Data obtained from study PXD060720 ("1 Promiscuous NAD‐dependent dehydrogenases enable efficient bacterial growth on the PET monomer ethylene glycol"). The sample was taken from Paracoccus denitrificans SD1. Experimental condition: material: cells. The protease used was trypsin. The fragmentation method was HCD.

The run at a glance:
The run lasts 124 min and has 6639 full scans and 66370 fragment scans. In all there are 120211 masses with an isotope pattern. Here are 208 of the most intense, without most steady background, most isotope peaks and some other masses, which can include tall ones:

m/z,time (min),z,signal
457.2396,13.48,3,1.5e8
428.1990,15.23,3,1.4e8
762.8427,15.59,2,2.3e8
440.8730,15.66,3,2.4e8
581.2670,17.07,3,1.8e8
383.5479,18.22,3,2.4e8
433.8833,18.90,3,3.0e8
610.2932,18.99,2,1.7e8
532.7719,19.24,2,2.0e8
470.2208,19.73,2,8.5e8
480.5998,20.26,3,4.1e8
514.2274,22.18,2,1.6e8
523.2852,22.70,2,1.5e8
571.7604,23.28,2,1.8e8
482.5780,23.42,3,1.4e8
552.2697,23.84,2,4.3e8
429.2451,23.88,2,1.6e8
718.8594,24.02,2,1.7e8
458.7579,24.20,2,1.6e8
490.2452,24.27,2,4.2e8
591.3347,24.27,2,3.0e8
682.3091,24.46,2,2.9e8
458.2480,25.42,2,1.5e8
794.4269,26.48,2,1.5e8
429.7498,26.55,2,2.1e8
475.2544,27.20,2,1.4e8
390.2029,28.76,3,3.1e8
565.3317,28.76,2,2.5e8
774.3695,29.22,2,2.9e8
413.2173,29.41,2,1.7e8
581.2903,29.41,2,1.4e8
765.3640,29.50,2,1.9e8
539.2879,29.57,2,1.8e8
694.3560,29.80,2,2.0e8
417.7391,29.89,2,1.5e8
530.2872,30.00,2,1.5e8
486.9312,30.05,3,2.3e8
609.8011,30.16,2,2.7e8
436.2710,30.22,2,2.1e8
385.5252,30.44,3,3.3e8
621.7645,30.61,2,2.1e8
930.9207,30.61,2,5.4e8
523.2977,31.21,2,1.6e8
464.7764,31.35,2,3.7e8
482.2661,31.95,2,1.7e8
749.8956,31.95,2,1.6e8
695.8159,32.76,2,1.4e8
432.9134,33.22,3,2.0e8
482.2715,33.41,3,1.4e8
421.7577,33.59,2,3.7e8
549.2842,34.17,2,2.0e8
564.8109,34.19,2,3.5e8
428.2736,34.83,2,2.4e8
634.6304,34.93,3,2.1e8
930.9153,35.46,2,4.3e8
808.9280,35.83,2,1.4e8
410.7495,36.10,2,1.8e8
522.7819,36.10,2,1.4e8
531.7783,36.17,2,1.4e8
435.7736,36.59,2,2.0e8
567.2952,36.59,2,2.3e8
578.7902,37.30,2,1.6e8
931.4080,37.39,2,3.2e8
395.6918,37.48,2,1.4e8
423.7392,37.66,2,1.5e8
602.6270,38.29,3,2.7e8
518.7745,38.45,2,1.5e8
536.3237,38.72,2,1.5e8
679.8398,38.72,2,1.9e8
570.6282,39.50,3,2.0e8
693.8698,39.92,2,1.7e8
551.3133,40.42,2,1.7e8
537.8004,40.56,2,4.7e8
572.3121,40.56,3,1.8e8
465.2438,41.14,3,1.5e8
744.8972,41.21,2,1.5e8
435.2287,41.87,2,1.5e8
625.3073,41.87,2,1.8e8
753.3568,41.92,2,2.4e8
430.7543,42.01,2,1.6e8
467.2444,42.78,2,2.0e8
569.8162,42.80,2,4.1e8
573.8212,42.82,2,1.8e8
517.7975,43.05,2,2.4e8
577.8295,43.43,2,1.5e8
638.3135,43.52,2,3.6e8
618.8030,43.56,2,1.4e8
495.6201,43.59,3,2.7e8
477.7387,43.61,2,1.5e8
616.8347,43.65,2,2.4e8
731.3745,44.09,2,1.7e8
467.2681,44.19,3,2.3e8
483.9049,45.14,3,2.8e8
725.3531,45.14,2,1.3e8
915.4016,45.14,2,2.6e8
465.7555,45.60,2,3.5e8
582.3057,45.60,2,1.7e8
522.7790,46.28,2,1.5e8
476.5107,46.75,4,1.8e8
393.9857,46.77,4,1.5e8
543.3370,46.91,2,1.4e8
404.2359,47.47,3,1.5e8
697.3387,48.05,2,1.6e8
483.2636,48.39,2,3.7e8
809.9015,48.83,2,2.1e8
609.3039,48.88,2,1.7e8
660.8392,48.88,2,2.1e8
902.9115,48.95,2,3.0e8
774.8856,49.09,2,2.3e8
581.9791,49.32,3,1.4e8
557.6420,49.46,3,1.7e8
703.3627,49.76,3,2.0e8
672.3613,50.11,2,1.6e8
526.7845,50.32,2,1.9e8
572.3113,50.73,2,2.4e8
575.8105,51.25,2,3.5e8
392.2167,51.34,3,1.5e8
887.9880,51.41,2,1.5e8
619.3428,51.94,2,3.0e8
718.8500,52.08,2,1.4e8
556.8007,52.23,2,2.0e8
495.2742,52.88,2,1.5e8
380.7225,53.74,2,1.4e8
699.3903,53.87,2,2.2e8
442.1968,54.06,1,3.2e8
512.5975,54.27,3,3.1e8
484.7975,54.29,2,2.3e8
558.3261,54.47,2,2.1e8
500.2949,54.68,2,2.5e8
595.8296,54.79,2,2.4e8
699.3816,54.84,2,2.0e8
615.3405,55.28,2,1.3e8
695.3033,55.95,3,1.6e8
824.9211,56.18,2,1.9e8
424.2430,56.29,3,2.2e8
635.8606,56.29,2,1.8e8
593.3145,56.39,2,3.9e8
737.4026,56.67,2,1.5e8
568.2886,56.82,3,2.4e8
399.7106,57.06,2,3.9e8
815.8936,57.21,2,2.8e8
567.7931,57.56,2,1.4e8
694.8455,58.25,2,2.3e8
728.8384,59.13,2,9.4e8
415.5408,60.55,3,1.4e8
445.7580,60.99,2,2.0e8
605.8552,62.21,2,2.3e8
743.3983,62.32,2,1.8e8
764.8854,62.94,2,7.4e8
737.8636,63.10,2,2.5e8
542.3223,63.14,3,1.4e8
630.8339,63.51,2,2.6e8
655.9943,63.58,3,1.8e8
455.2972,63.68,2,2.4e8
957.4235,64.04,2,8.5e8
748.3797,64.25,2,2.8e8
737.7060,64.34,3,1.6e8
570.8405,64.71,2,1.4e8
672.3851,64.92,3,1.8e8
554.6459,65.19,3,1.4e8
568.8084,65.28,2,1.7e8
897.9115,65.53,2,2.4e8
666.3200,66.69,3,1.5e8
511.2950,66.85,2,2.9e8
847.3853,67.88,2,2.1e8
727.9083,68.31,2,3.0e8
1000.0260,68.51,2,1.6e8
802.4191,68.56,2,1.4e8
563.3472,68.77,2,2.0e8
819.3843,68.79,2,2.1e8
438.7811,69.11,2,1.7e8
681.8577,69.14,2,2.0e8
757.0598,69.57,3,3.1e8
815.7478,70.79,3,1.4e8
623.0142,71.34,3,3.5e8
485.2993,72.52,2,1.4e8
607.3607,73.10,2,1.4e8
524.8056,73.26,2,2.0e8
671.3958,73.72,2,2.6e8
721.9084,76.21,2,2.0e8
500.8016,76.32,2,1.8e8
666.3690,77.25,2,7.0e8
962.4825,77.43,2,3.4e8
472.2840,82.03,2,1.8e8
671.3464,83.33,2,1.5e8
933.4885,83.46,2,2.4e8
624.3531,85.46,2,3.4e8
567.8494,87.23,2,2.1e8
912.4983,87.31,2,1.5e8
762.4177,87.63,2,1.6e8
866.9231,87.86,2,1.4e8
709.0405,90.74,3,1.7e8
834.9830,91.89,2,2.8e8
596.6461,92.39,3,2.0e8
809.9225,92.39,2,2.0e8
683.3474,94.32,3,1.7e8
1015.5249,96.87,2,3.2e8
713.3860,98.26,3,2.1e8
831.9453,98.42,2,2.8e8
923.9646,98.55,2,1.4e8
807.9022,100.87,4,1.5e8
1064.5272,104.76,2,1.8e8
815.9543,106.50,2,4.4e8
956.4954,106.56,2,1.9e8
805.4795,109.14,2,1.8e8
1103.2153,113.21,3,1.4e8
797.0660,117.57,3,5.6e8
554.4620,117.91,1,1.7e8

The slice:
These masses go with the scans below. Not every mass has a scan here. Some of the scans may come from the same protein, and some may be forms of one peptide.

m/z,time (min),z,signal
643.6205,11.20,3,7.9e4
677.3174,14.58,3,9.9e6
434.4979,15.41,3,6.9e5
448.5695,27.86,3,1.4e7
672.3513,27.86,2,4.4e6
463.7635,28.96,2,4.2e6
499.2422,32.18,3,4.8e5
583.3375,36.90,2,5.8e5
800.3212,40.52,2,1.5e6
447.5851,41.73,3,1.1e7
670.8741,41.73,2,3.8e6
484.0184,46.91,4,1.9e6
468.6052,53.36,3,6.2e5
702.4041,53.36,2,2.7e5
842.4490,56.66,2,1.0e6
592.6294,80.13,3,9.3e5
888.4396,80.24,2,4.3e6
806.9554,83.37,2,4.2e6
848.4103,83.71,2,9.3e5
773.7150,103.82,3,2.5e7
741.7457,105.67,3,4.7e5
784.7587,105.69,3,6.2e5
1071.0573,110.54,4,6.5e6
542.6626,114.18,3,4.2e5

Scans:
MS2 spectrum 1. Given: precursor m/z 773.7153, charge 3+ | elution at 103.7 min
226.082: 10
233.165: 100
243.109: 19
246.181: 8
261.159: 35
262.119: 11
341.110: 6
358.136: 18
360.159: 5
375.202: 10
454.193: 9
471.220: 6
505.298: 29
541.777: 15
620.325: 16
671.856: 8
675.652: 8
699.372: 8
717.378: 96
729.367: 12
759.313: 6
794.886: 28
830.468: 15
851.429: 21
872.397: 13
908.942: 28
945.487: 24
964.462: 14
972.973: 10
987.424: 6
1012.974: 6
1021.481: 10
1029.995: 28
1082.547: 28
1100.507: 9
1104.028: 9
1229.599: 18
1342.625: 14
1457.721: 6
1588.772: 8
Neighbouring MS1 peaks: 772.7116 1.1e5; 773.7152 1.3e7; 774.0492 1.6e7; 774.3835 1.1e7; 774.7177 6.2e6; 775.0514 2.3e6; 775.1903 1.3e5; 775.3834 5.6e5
Candidate sequences: no reliable match

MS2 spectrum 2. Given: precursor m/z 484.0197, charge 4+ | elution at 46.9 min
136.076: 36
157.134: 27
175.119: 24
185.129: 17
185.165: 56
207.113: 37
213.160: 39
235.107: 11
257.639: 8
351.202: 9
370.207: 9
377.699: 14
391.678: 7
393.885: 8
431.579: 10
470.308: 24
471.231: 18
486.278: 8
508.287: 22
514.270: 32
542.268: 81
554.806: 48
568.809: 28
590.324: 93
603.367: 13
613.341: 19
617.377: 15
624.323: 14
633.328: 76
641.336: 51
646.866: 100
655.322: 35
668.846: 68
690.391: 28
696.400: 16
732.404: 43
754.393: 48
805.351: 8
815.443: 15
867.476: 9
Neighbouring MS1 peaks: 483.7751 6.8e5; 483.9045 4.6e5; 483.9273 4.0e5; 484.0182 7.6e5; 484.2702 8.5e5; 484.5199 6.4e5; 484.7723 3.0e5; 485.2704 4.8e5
Candidate sequences: no confident match

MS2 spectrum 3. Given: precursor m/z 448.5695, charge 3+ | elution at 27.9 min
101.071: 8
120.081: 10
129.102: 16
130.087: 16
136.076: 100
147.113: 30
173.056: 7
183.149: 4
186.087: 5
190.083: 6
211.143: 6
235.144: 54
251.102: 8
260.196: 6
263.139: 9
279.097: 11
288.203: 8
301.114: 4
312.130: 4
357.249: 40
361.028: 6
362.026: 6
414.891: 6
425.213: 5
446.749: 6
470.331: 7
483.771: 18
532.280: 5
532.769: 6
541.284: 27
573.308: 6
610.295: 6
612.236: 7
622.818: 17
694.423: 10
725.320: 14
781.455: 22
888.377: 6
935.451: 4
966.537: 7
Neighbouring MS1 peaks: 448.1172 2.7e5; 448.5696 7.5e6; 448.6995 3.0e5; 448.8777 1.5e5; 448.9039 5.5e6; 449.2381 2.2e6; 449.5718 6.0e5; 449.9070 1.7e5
Candidate sequences:
* VYDGQSSHLPIK: 99%
Identified fragments: [(101.071, "imm Q"), (129.102, "y1-H2O"), (130.087, "y1-NH3"), (136.076, "imm Y"), (147.113, "y1"), (173.056, "int. DG"), (183.149, "int. LP-CO"), (186.087, "int. GQ"), (211.143, "int. LP"), (235.144, "a2"), (251.102, "int. YD-CO"), (260.196, "y2"), (263.139, "b2"), (279.097, "int. YD"), (301.114, "int. DGQ"), (312.130, "int. SSH"), (357.249, "y3"), (425.213, "int. SSHL"), (446.749, "y8-NH3++"), (470.331, "y4"), (483.771, "y9++"), (532.280, "y10-H2O++"), (532.769, "y10-NH3++"), (541.284, "y10++"), (622.818, "y11++"), (694.423, "y6"), (781.455, "y7"), (966.537, "y9")]

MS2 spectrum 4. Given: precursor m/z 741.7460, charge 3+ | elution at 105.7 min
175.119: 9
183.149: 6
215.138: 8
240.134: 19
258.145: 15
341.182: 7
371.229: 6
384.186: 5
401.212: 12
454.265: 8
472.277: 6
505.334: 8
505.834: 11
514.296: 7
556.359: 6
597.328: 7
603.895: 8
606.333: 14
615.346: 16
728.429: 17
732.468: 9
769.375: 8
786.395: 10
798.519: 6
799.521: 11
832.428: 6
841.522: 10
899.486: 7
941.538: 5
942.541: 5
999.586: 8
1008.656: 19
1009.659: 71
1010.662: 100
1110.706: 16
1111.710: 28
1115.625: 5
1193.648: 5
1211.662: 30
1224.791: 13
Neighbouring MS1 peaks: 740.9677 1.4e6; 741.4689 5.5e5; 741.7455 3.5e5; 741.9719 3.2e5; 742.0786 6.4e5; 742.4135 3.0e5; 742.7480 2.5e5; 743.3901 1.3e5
Candidate sequences:
* NSSLEALAILPDGTLLTLPER: 99%
Identified fragments: [(175.119, "y1"), (384.186, "b4-H2O"), (401.212, "y3"), (514.296, "y4"), (597.328, "y5-H2O"), (606.333, "y11++"), (615.346, "y5"), (728.429, "y6"), (769.375, "b8-NH3"), (786.395, "b8"), (841.522, "y7"), (899.486, "b9"), (999.586, "y9"), (1193.648, "y11-H2O"), (1211.662, "y11")]
Likely interfering peptide: ASVLTPIGVALIGLR (2+, m/z 740.47): b3 258.145, b4 371.229, b5 472.277, y8 798.519, y10 1008.656

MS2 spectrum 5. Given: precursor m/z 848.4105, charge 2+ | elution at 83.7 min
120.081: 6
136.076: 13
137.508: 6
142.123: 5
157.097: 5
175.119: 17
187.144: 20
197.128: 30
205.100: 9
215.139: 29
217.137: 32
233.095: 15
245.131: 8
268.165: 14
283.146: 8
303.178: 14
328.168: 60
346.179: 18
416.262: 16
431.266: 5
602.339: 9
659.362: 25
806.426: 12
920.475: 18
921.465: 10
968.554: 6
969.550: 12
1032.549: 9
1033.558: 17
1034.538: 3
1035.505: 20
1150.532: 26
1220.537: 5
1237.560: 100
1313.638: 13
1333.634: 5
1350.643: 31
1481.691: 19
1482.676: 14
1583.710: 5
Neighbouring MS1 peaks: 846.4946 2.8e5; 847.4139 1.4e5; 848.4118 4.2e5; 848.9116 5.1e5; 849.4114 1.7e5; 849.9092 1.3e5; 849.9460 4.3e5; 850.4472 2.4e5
Candidate sequences:
* ITMISDDNFGWLQR: 99%
Identified fragments: [(120.081, "imm F"), (175.119, "y1"), (187.144, "a2"), (197.128, "b2-H2O"), (205.100, "int. TM-CO"), (215.139, "b2"), (217.137, "int. MI-CO"), (233.095, "int. TM"), (245.131, "int. MI"), (303.178, "y2"), (328.168, "b3-H2O"), (346.179, "b3"), (416.262, "y3"), (602.339, "y4"), (659.362, "y5"), (806.426, "y6"), (920.475, "y7"), (1035.505, "y8"), (1150.532, "y9"), (1220.537, "y10-NH3"), (1237.560, "y10"), (1350.643, "y11"), (1481.691, "y12")]

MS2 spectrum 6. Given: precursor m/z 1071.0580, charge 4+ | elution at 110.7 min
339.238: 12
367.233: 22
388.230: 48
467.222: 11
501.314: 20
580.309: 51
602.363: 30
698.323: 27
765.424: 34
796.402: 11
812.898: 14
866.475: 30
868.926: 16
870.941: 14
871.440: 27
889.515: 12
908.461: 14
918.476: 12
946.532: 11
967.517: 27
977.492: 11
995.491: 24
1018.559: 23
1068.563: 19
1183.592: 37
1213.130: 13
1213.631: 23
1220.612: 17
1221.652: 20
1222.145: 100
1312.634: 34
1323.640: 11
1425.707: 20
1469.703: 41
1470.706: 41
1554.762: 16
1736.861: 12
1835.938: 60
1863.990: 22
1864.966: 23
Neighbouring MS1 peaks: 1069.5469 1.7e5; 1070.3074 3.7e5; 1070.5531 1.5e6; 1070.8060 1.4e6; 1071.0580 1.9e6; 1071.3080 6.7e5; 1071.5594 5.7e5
Candidate sequences: no reliable match
Several fragments fit a peptide of similar m/z: VENAHFPISPETFPGIVPPGTNIPLVELEDTTTYTIGVGR (4+, m/z 1070.31): y4 388.230, y5 501.314, y6 602.363, b6 698.323, y7 765.424, y8 866.475, b8 908.461, y9 967.517, b9 995.491, y10 1068.563, y11 1183.592, y12 1312.634, b13 1469.703, y14 1554.762, b16 1736.861, b17 1835.938

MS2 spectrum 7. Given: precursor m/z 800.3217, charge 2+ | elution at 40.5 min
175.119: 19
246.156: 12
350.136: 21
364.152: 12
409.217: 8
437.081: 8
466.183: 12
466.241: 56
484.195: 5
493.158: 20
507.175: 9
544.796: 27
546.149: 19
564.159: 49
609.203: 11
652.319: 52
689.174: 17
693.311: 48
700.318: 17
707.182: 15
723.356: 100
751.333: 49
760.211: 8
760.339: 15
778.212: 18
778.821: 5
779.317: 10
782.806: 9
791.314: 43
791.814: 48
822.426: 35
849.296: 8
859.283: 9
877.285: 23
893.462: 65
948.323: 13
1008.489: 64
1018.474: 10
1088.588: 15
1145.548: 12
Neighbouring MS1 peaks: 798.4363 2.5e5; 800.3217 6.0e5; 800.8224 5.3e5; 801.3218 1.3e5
Candidate sequences: unknown

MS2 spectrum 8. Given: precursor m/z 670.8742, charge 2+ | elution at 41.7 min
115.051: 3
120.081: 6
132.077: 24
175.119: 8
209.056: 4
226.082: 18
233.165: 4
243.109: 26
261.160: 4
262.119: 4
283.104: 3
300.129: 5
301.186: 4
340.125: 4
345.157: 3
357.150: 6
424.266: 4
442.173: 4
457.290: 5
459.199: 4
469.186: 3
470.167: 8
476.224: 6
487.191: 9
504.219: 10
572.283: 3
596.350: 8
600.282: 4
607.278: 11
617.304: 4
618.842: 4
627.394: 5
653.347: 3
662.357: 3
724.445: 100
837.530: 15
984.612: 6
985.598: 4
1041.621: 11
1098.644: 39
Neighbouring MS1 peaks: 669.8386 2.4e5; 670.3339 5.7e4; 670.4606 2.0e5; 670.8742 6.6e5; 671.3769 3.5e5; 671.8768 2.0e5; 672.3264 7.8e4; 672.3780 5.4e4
Candidate sequences:
* NQGGFIPGIRPGK: 99%
Identified fragments: [(115.051, "int. GG"), (120.081, "imm F"), (226.082, "b2-NH3"), (233.165, "int. FI-CO"), (243.109, "b2"), (261.160, "int. FI"), (262.119, "int. GGF"), (283.104, "b3-NH3"), (300.129, "b3"), (301.186, "y3"), (340.125, "b4-NH3"), (357.150, "b4"), (424.266, "int. PGIR"), (457.290, "y4"), (476.224, "a5"), (487.191, "b5-NH3"), (504.219, "b5"), (600.282, "b6-NH3"), (617.304, "b6"), (627.394, "y6"), (662.357, "parent-NH3++"), (724.445, "y7"), (837.530, "y8"), (1041.621, "y10"), (1098.644, "y11")]

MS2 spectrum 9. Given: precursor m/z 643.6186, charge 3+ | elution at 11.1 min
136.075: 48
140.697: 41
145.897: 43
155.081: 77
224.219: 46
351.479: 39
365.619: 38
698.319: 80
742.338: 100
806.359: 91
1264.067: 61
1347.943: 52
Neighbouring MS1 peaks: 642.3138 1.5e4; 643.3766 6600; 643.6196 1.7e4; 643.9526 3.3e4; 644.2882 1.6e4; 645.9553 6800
Candidate sequences:
* GPYESGSGHSSGLGHQESR: 60%
Identified fragments: [(136.075, "imm Y"), (155.081, "b2"), (698.319, "y14++"), (806.359, "y16++")]

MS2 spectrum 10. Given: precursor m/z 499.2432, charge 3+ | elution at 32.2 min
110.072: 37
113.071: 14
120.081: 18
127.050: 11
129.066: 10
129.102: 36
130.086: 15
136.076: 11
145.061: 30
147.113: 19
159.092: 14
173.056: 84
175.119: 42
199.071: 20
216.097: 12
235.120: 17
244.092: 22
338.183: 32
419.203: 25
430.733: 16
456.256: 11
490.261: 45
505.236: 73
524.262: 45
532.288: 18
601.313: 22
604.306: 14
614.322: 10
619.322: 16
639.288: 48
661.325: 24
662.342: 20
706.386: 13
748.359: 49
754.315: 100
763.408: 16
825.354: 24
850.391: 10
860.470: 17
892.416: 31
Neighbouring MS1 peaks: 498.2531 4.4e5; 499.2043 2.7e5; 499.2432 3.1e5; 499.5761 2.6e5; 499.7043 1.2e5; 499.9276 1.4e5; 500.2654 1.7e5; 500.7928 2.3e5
Candidate sequences:
* RFDLSESGVSNER: 99%
Identified fragments: [(120.081, "imm F"), (175.119, "y1"), (419.203, "b3"), (505.236, "y4"), (532.288, "b4"), (601.313, "b5-H2O"), (604.306, "y5"), (619.322, "b5"), (661.325, "y6"), (748.359, "b6"), (892.416, "b8")]
Likely interfering peptide: DGADDWYR (2+, m/z 499.20): b2 173.056, b3 244.092, y2 338.183, y3 524.262, y4 639.288, y5 754.315, y6 825.354

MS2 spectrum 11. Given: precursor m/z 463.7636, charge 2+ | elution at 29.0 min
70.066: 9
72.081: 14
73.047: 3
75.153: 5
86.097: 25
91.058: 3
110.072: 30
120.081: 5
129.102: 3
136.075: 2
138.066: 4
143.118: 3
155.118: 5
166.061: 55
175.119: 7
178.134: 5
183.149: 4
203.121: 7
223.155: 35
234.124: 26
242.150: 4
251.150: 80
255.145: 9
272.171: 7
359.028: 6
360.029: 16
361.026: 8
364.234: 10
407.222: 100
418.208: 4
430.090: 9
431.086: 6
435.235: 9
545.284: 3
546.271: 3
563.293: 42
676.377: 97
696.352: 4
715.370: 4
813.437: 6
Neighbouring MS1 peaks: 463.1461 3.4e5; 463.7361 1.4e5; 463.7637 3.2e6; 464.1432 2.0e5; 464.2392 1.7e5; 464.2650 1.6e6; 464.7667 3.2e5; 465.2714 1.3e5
Candidate sequences:
* IHIQYPR: 99%
Identified fragments: [(70.066, "imm P"), (86.097, "imm L/I"), (110.072, "imm H"), (136.075, "imm Y"), (175.119, "y1"), (223.155, "a2"), (242.150, "int. IQ"), (251.150, "b2"), (255.145, "y2-NH3"), (272.171, "y2"), (364.234, "b3"), (407.222, "y6++"), (418.208, "y3-NH3"), (435.235, "y3"), (545.284, "y4-H2O"), (546.271, "y4-NH3"), (563.293, "y4"), (676.377, "y5"), (813.437, "y6")]

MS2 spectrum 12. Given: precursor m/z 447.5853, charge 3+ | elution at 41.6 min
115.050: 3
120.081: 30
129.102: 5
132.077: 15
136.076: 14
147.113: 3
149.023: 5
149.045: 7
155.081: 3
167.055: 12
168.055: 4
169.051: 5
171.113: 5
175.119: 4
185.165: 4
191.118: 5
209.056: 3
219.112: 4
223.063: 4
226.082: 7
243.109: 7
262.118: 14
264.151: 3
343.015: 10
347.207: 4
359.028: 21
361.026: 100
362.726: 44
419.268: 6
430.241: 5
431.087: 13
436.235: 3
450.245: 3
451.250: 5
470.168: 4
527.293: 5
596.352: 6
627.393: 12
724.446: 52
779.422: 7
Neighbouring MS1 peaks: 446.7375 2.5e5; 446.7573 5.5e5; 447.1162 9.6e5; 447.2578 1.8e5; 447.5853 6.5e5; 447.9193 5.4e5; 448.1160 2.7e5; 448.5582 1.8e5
Same neutral mass as scan 8, in a different charge state and at about the same time. The peaks in common include that scan's b2, y6 and y7.
Candidate sequences:
* NQGGFIPGIRPGK: 90%
Identified fragments: [(120.081, "imm F"), (129.102, "y1-H2O"), (147.113, "y1"), (226.082, "b2-NH3"), (243.109, "b2"), (262.118, "int. GGF"), (362.726, "y7++"), (419.268, "y8++"), (627.393, "y6"), (724.446, "y7")]

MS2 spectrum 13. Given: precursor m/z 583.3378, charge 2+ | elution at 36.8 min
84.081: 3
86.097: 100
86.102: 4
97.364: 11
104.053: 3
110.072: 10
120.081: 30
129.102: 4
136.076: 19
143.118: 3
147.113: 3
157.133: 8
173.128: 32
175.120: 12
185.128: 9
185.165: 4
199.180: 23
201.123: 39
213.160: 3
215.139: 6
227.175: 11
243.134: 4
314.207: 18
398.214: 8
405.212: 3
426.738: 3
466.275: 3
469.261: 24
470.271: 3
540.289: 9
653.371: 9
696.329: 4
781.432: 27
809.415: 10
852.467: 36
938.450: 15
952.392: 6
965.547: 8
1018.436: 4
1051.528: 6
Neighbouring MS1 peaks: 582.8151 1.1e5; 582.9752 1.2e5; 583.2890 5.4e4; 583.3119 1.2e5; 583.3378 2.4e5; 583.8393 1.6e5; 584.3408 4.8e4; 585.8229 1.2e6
Candidate sequences:
* SLIAGAIAAHGGK: 99%
Identified fragments: [(84.081, "imm K-NH3"), (86.097, "imm L/I"), (110.072, "imm H"), (129.102, "y1-H2O"), (147.113, "y1"), (157.133, "int. IA-CO"), (173.128, "a2"), (185.128, "int. IA"), (201.123, "b2"), (314.207, "b3"), (398.214, "y4"), (426.738, "y10++"), (540.289, "y6"), (653.371, "y7"), (781.432, "y9"), (852.467, "y10"), (965.547, "y11")]
Likely interfering peptide: ILELDDKYR (2+, m/z 582.82): y1 175.120, b2 227.175, y3 466.275, y5 696.329, y6 809.415, y7 938.450

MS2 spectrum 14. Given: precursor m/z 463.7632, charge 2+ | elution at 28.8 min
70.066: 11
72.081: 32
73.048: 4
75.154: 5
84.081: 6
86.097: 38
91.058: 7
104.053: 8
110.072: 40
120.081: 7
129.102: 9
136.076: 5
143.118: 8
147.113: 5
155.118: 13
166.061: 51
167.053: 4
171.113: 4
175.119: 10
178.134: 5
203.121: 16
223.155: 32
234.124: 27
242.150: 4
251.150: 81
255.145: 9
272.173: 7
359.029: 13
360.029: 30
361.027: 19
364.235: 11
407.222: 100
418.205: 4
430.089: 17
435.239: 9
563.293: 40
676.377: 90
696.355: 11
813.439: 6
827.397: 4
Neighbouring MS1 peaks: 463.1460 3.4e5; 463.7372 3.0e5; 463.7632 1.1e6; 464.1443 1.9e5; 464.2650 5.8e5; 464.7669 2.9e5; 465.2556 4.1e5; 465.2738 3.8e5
The same precursor as scan 11 and at about the same time. Recurring here: that scan's b3, y1, y2, y3, y4, y5, y6 and y6++.
Candidate sequences:
* IHIQYPR: 99%
Identified fragments: [(70.066, "imm P"), (86.097, "imm L/I"), (110.072, "imm H"), (136.076, "imm Y"), (175.119, "y1"), (223.155, "a2"), (242.150, "int. IQ"), (251.150, "b2"), (255.145, "y2-NH3"), (272.173, "y2"), (364.235, "b3"), (407.222, "y6++"), (418.205, "y3-NH3"), (435.239, "y3"), (563.293, "y4"), (676.377, "y5"), (813.439, "y6")]

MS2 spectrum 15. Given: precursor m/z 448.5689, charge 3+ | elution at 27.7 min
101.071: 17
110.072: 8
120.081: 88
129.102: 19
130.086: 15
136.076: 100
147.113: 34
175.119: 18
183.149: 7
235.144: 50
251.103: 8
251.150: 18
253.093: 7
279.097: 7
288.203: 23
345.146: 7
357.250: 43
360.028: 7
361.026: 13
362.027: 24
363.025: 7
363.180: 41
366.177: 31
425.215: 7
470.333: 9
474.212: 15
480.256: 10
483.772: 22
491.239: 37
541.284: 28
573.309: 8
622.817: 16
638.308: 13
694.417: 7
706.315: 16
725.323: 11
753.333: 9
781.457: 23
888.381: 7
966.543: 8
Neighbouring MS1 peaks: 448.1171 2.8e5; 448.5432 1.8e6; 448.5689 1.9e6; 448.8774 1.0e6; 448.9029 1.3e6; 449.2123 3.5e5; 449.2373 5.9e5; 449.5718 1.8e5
The same precursor as scan 3 and at about the same time. Recurring here: that scan's y1, y3, y4, y7, y9, y9++, y10++ and y11++.
Candidate sequences:
* VYDGQSSHLPIK: 99%
Identified fragments: [(101.071, "imm Q"), (110.072, "imm H"), (129.102, "y1-H2O"), (130.086, "y1-NH3"), (136.076, "imm Y"), (147.113, "y1"), (235.144, "a2"), (251.103, "int. YD-CO"), (279.097, "int. YD"), (357.250, "y3"), (425.215, "int. SSHL"), (470.333, "y4"), (483.772, "y9++"), (541.284, "y10++"), (622.817, "y11++"), (781.457, "y7"), (966.543, "y9")]
Likely interfering peptide: IHDPQDFQGMR (3+, m/z 448.54): y1 175.119, b2 251.150, y3 363.180, b3 366.177, y4 491.239, y5 638.308, b6 706.315, y6 753.333

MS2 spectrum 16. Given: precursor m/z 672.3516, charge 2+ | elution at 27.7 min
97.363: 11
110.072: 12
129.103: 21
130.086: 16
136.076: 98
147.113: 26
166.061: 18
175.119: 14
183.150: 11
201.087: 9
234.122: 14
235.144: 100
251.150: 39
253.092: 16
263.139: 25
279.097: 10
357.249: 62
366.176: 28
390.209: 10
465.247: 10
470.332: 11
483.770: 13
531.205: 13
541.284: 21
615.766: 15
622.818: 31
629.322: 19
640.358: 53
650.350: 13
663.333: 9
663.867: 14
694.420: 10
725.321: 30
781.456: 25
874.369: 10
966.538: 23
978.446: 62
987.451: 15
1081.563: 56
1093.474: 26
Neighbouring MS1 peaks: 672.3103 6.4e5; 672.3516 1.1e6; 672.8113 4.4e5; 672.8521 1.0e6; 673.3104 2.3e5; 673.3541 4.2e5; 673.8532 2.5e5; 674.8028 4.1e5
Same neutral mass as scan 3, in a different charge state and at about the same time. Shared peaks include that scan's y3, y4, y6, y7, y9, y9++, y10++ and y11++.
Candidate sequences:
* VYDGQSSHLPIK: 99%
Identified fragments: [(110.072, "imm H"), (129.103, "y1-H2O"), (130.086, "y1-NH3"), (136.076, "imm Y"), (147.113, "y1"), (235.144, "a2"), (251.150, "int. HL"), (263.139, "b2"), (279.097, "int. YD"), (357.249, "y3"), (470.332, "y4"), (483.770, "y9++"), (541.284, "y10++"), (622.818, "y11++"), (694.420, "y6"), (781.456, "y7"), (874.369, "b8"), (966.538, "y9"), (987.451, "b9"), (1081.563, "y10")]

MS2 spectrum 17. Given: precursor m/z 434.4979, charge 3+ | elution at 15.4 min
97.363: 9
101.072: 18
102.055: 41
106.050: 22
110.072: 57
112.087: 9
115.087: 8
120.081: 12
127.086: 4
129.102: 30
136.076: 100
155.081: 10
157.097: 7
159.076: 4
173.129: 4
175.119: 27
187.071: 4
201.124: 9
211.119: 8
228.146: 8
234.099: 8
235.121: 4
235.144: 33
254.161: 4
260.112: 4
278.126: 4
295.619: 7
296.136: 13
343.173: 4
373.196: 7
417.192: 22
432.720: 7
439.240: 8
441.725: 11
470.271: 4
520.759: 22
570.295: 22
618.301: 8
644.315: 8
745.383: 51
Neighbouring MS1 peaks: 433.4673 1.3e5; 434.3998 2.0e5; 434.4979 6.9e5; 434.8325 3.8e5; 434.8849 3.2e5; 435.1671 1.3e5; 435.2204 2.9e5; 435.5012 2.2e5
Candidate sequences: unknown

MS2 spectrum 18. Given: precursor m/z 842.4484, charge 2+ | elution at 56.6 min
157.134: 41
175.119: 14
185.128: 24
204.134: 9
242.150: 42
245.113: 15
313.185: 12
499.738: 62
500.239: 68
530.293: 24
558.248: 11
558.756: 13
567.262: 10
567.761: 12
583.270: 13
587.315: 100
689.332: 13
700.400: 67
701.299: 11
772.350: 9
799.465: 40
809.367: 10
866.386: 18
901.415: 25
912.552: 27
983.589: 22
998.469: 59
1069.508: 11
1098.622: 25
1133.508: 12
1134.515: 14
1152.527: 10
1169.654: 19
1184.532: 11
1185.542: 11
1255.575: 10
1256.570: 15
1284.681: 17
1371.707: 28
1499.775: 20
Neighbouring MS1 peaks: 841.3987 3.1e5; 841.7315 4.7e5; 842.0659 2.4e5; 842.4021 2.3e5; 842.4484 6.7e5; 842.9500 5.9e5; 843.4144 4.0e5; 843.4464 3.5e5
Candidate sequences:
* AIGASDADALVIGPTGAGK: 99%
Identified fragments: [(157.134, "a2"), (185.128, "b2"), (204.134, "y2"), (242.150, "b3"), (313.185, "b4"), (530.293, "y6"), (587.315, "y7"), (700.400, "y8"), (772.350, "b9"), (799.465, "y9"), (912.552, "y10"), (983.589, "y11"), (1098.622, "y12"), (1169.654, "y13"), (1284.681, "y14"), (1371.707, "y15"), (1499.775, "y17")]

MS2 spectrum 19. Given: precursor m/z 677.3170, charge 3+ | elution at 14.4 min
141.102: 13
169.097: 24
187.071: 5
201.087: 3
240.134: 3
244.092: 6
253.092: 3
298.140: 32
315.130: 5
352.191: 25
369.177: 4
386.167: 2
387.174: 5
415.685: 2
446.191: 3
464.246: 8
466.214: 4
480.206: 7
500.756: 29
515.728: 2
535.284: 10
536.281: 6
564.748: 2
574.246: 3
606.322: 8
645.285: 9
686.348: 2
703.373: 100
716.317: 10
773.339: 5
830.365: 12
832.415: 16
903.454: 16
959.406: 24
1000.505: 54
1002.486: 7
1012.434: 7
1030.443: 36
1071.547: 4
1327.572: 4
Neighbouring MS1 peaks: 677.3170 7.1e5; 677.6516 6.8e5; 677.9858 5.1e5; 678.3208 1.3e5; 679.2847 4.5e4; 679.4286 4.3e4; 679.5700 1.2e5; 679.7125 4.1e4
Candidate sequences: unknown
Several fragments fit a peptide of similar m/z: KSDNGAAAGGEAPAEPAATTSR (3+, m/z 676.99): y4 464.246, y5 535.284, y6 606.322, y7 703.373, y8 832.415, y9 903.454, y10 1000.505, y11 1071.547

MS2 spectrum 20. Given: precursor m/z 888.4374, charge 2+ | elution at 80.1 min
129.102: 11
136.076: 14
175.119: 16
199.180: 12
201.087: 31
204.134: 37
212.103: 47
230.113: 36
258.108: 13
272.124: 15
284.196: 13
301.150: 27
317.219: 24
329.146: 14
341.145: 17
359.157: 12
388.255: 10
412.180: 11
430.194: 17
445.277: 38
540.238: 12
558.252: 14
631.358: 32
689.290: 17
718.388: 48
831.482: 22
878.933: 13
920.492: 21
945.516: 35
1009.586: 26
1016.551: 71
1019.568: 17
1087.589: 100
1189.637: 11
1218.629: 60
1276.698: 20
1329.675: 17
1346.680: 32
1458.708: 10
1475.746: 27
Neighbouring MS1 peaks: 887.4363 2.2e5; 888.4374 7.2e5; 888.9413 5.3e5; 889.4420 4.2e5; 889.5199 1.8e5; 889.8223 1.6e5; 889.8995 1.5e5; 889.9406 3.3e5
Candidate sequences:
* ASAAEQMAANLSWGALGK: 99%
Identified fragments: [(129.102, "y1-H2O"), (201.087, "int. AE"), (204.134, "y2"), (212.103, "b3-H2O"), (230.113, "b3"), (258.108, "int. EQ"), (272.124, "int. AAE"), (301.150, "b4"), (317.219, "y3"), (329.146, "int. AEQ"), (359.157, "int. SAAE"), (388.255, "y4"), (412.180, "b5-H2O"), (430.194, "b5"), (445.277, "y5"), (540.238, "b6-H2O"), (558.252, "b6"), (631.358, "y6"), (689.290, "b7"), (718.388, "y7"), (945.516, "y9"), (1016.551, "y10"), (1087.589, "y11"), (1218.629, "y12"), (1346.680, "y13"), (1458.708, "y14-NH3")]

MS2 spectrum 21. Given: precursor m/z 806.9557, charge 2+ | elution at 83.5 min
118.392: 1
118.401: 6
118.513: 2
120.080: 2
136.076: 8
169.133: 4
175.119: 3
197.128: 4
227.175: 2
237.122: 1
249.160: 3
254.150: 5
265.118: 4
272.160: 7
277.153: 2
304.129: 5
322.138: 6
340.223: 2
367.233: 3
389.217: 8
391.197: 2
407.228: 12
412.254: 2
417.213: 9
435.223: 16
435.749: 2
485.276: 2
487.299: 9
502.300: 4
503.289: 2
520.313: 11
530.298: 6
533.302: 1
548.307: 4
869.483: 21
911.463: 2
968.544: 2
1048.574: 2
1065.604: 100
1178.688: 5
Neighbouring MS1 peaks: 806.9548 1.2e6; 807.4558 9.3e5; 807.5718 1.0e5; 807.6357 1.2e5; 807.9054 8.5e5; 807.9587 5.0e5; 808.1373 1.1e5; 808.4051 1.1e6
Candidate sequences:
* LGTYIPVPGIDGAALR: 90%
Identified fragments: [(136.076, "imm Y"), (169.133, "int. PV-CO"), (175.119, "y1"), (197.128, "int. PV"), (237.122, "int. TY-CO"), (249.160, "int. YI-CO"), (254.150, "b3-H2O"), (265.118, "int. TY"), (272.160, "b3"), (277.153, "int. YI"), (304.129, "int. GTY-H2O"), (322.138, "int. GTY"), (367.233, "int. VPGI"), (407.228, "a4"), (417.213, "b4-H2O"), (435.223, "b4"), (487.299, "y5"), (520.313, "a5"), (530.298, "b5-H2O"), (533.302, "y11++"), (548.307, "b5"), (869.483, "y9"), (968.544, "y10"), (1048.574, "y11-NH3"), (1065.604, "y11"), (1178.688, "y12")]

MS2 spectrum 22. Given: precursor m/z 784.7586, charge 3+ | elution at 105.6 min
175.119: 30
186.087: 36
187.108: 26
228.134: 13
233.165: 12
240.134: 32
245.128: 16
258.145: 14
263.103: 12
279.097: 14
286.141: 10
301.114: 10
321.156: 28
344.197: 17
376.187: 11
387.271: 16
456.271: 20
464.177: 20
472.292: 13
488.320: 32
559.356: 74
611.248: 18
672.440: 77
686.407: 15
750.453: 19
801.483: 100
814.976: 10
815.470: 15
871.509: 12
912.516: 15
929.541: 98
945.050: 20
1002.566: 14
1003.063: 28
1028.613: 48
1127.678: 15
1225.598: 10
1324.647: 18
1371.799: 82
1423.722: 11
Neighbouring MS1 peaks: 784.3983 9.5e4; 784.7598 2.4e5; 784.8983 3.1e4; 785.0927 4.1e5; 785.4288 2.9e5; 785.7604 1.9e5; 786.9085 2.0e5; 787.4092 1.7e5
Candidate sequences:
* GGAYDFIEKPFVVQELATVIR: 99%
Identified fragments: [(175.119, "y1"), (186.087, "b3"), (228.134, "int. VQ"), (240.134, "int. EK-H2O"), (245.128, "int. PF"), (258.145, "int. EK"), (263.103, "int. DF"), (279.097, "int. YD"), (344.197, "int. PFV"), (376.187, "int. DFI"), (387.271, "y3"), (456.271, "y8-H2O++"), (464.177, "b5"), (472.292, "int. KPFV"), (488.320, "y4"), (559.356, "y5"), (611.248, "b6"), (672.440, "y6"), (686.407, "y12++"), (750.453, "y13++"), (801.483, "y7"), (814.976, "y14++"), (815.470, "y14++ isotope"), (871.509, "y15++"), (912.516, "y8-NH3"), (929.541, "y8"), (945.050, "y16++"), (1002.566, "y17++"), (1003.063, "y17++ isotope"), (1028.613, "y9"), (1127.678, "y10"), (1225.598, "b11"), (1324.647, "b12"), (1371.799, "y12"), (1423.722, "b13")]

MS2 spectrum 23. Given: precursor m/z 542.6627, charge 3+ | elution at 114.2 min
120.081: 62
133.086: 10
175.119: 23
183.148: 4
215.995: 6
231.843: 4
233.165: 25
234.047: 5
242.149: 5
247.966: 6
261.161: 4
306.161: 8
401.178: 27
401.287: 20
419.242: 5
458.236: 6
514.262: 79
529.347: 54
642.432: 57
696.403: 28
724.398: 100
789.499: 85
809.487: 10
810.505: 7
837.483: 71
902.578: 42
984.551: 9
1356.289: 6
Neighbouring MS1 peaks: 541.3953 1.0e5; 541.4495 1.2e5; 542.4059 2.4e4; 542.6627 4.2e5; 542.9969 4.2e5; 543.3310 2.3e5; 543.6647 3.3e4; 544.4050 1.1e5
Candidate sequences:
* REDIPLLFLQLLR: 99%
Identified fragments: [(120.081, "imm F"), (175.119, "y1"), (233.165, "int. LF-CO"), (242.149, "int. LQ"), (261.161, "int. LF"), (306.161, "b5++"), (401.178, "b3"), (401.287, "y3"), (419.242, "b7++"), (514.262, "b4"), (529.347, "y4"), (642.432, "y5"), (696.403, "a6"), (724.398, "b6"), (789.499, "y6"), (809.487, "a7"), (837.483, "b7"), (902.578, "y7"), (984.551, "b8")]

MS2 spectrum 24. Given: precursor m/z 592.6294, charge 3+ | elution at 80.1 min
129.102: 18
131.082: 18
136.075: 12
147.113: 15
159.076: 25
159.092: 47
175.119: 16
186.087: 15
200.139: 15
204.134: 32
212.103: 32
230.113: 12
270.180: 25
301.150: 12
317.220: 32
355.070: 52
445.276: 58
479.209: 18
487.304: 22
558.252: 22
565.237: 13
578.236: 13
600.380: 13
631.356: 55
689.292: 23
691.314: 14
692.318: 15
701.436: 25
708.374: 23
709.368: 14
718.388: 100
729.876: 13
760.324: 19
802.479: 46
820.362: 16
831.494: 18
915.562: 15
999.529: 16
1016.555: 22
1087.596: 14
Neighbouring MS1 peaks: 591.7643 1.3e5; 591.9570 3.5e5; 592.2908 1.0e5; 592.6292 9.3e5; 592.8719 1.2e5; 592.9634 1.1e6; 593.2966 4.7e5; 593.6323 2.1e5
The same neutral mass as scan 20, in a different charge state and at about the same time. The peaks in common include that scan's b7, y2, y3, y5, y6, y7, y10 and y11.
Candidate sequences:
* ASAAEQMAANLSWGALGK: 99%
Identified fragments: [(129.102, "y1-H2O"), (131.082, "a2"), (147.113, "y1"), (159.076, "b2"), (159.092, "imm W"), (186.087, "int. AN"), (204.134, "y2"), (212.103, "b3-H2O"), (230.113, "b3"), (301.150, "b4"), (317.220, "y3"), (445.276, "y5"), (558.252, "b6"), (631.356, "y6"), (689.292, "b7"), (718.388, "y7"), (760.324, "b8"), (999.529, "y10-NH3"), (1016.555, "y10"), (1087.596, "y11")]

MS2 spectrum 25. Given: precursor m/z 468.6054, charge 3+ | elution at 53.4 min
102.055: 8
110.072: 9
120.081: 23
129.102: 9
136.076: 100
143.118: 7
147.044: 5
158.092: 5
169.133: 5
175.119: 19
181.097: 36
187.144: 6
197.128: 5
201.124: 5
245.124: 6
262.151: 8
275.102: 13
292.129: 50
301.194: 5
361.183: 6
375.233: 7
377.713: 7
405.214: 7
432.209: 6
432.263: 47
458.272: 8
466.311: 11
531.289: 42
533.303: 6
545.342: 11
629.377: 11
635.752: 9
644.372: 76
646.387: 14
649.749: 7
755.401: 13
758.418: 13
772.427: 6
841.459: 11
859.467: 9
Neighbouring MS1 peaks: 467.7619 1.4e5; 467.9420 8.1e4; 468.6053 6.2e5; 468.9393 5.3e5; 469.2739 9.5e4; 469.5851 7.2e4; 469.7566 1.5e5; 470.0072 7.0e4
Candidate sequences:
* LRPVYETLGISR: 99%
Identified fragments: [(102.055, "imm E"), (136.076, "imm Y"), (158.092, "y1-NH3"), (169.133, "int. PV-CO"), (175.119, "y1"), (197.128, "int. PV"), (201.124, "int. IS"), (245.124, "y2-NH3"), (262.151, "y2"), (375.233, "y3"), (466.311, "b4"), (545.342, "y5"), (629.377, "b5"), (646.387, "y6"), (758.418, "b6"), (841.459, "b7-H2O"), (859.467, "b7")]

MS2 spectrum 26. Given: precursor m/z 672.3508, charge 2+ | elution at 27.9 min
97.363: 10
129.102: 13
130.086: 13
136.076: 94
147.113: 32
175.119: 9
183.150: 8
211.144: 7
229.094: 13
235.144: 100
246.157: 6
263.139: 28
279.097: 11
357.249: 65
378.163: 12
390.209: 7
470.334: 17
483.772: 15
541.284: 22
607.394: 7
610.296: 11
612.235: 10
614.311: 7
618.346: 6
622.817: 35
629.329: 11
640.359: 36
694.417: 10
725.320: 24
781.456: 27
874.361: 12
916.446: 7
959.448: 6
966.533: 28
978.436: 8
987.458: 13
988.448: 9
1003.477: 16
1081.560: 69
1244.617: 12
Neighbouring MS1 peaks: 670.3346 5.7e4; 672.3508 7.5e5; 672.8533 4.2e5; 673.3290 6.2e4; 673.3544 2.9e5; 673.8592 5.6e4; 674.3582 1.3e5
The same neutral mass as scan 3, in a different charge state and at about the same time. Recurring here: scan 3's y3, y4, y6, y7, y9, y9++, y10++ and y11++.
Candidate sequences:
* VYDGQSSHLPIK: 99%
Identified fragments: [(129.102, "y1-H2O"), (130.086, "y1-NH3"), (136.076, "imm Y"), (147.113, "y1"), (183.150, "int. LP-CO"), (211.144, "int. LP"), (235.144, "a2"), (263.139, "b2"), (279.097, "int. YD"), (357.249, "y3"), (378.163, "b3"), (470.334, "y4"), (483.772, "y9++"), (541.284, "y10++"), (607.394, "y5"), (614.311, "y11-NH3++"), (622.817, "y11++"), (694.417, "y6"), (781.456, "y7"), (874.361, "b8"), (966.533, "y9"), (987.458, "b9"), (1081.560, "y10"), (1244.617, "y11")]

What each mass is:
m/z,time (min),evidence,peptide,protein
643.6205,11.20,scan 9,GPYESGSGHSSGLGHQESR (uncertain),"HRNR of Homo sapiens, a contaminant, if the peptide is right"
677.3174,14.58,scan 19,unassigned,-
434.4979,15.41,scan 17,unassigned,-
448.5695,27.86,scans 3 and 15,VYDGQSSHLPIK,secY
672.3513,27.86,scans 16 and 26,VYDGQSSHLPIK,secY
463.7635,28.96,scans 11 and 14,IHIQYPR,secY
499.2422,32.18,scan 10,RFDLSESGVSNER,Phytase-like domain-containing protein (A1B5F3)
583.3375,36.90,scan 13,SLIAGAIAAHGGK,Nif-specific regulatory protein (A1BAC5)
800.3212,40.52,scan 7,unassigned,-
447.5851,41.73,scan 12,NQGGFIPGIRPGK,secY
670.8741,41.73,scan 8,NQGGFIPGIRPGK,secY
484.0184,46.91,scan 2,unassigned,-
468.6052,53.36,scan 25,LRPVYETLGISR,Nif-specific regulatory protein (A1BAC5)
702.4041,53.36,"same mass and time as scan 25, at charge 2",LRPVYETLGISR,Nif-specific regulatory protein (A1BAC5)
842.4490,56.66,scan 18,AIGASDADALVIGPTGAGK,Nif-specific regulatory protein (A1BAC5)
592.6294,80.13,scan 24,ASAAEQMAANLSWGALGK,secY
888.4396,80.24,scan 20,ASAAEQMAANLSWGALGK,secY
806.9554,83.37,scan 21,LGTYIPVPGIDGAALR,secY
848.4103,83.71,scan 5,ITMISDDNFGWLQR,Phytase-like domain-containing protein (A1B5F3)
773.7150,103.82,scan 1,unassigned,-
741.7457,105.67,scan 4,NSSLEALAILPDGTLLTLPER,Phytase-like domain-containing protein (A1B5F3)
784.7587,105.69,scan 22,GGAYDFIEKPFVVQELATVIR,Nif-specific regulatory protein (A1BAC5)
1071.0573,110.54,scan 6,unassigned,-
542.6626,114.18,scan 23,REDIPLLFLQLLR,Nif-specific regulatory protein (A1BAC5)

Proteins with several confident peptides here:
- Scans 3, 8, 11, 12, 14, 15, 16, 20, 21, 24 and 26: 5 peptides of Protein translocase subunit SecY (secY, A1B048). These scans cover residues 2-19, 39-54, 244-250, 257-268 and 348-360 of its 457 residues.
- Scans 4, 5 and 10: 3 peptides of Phytase-like domain-containing protein (Pden_2660, A1B5F3). These scans cover residues 178-198, 260-272 and 299-312 of its 322 residues.
- Scans 13, 18, 22, 23 and 25: 5 peptides of Nif-specific regulatory protein (Pden_4405, A1BAC5). These scans cover residues 95-115, 160-178, 319-331 and 398-422 of its 448 residues.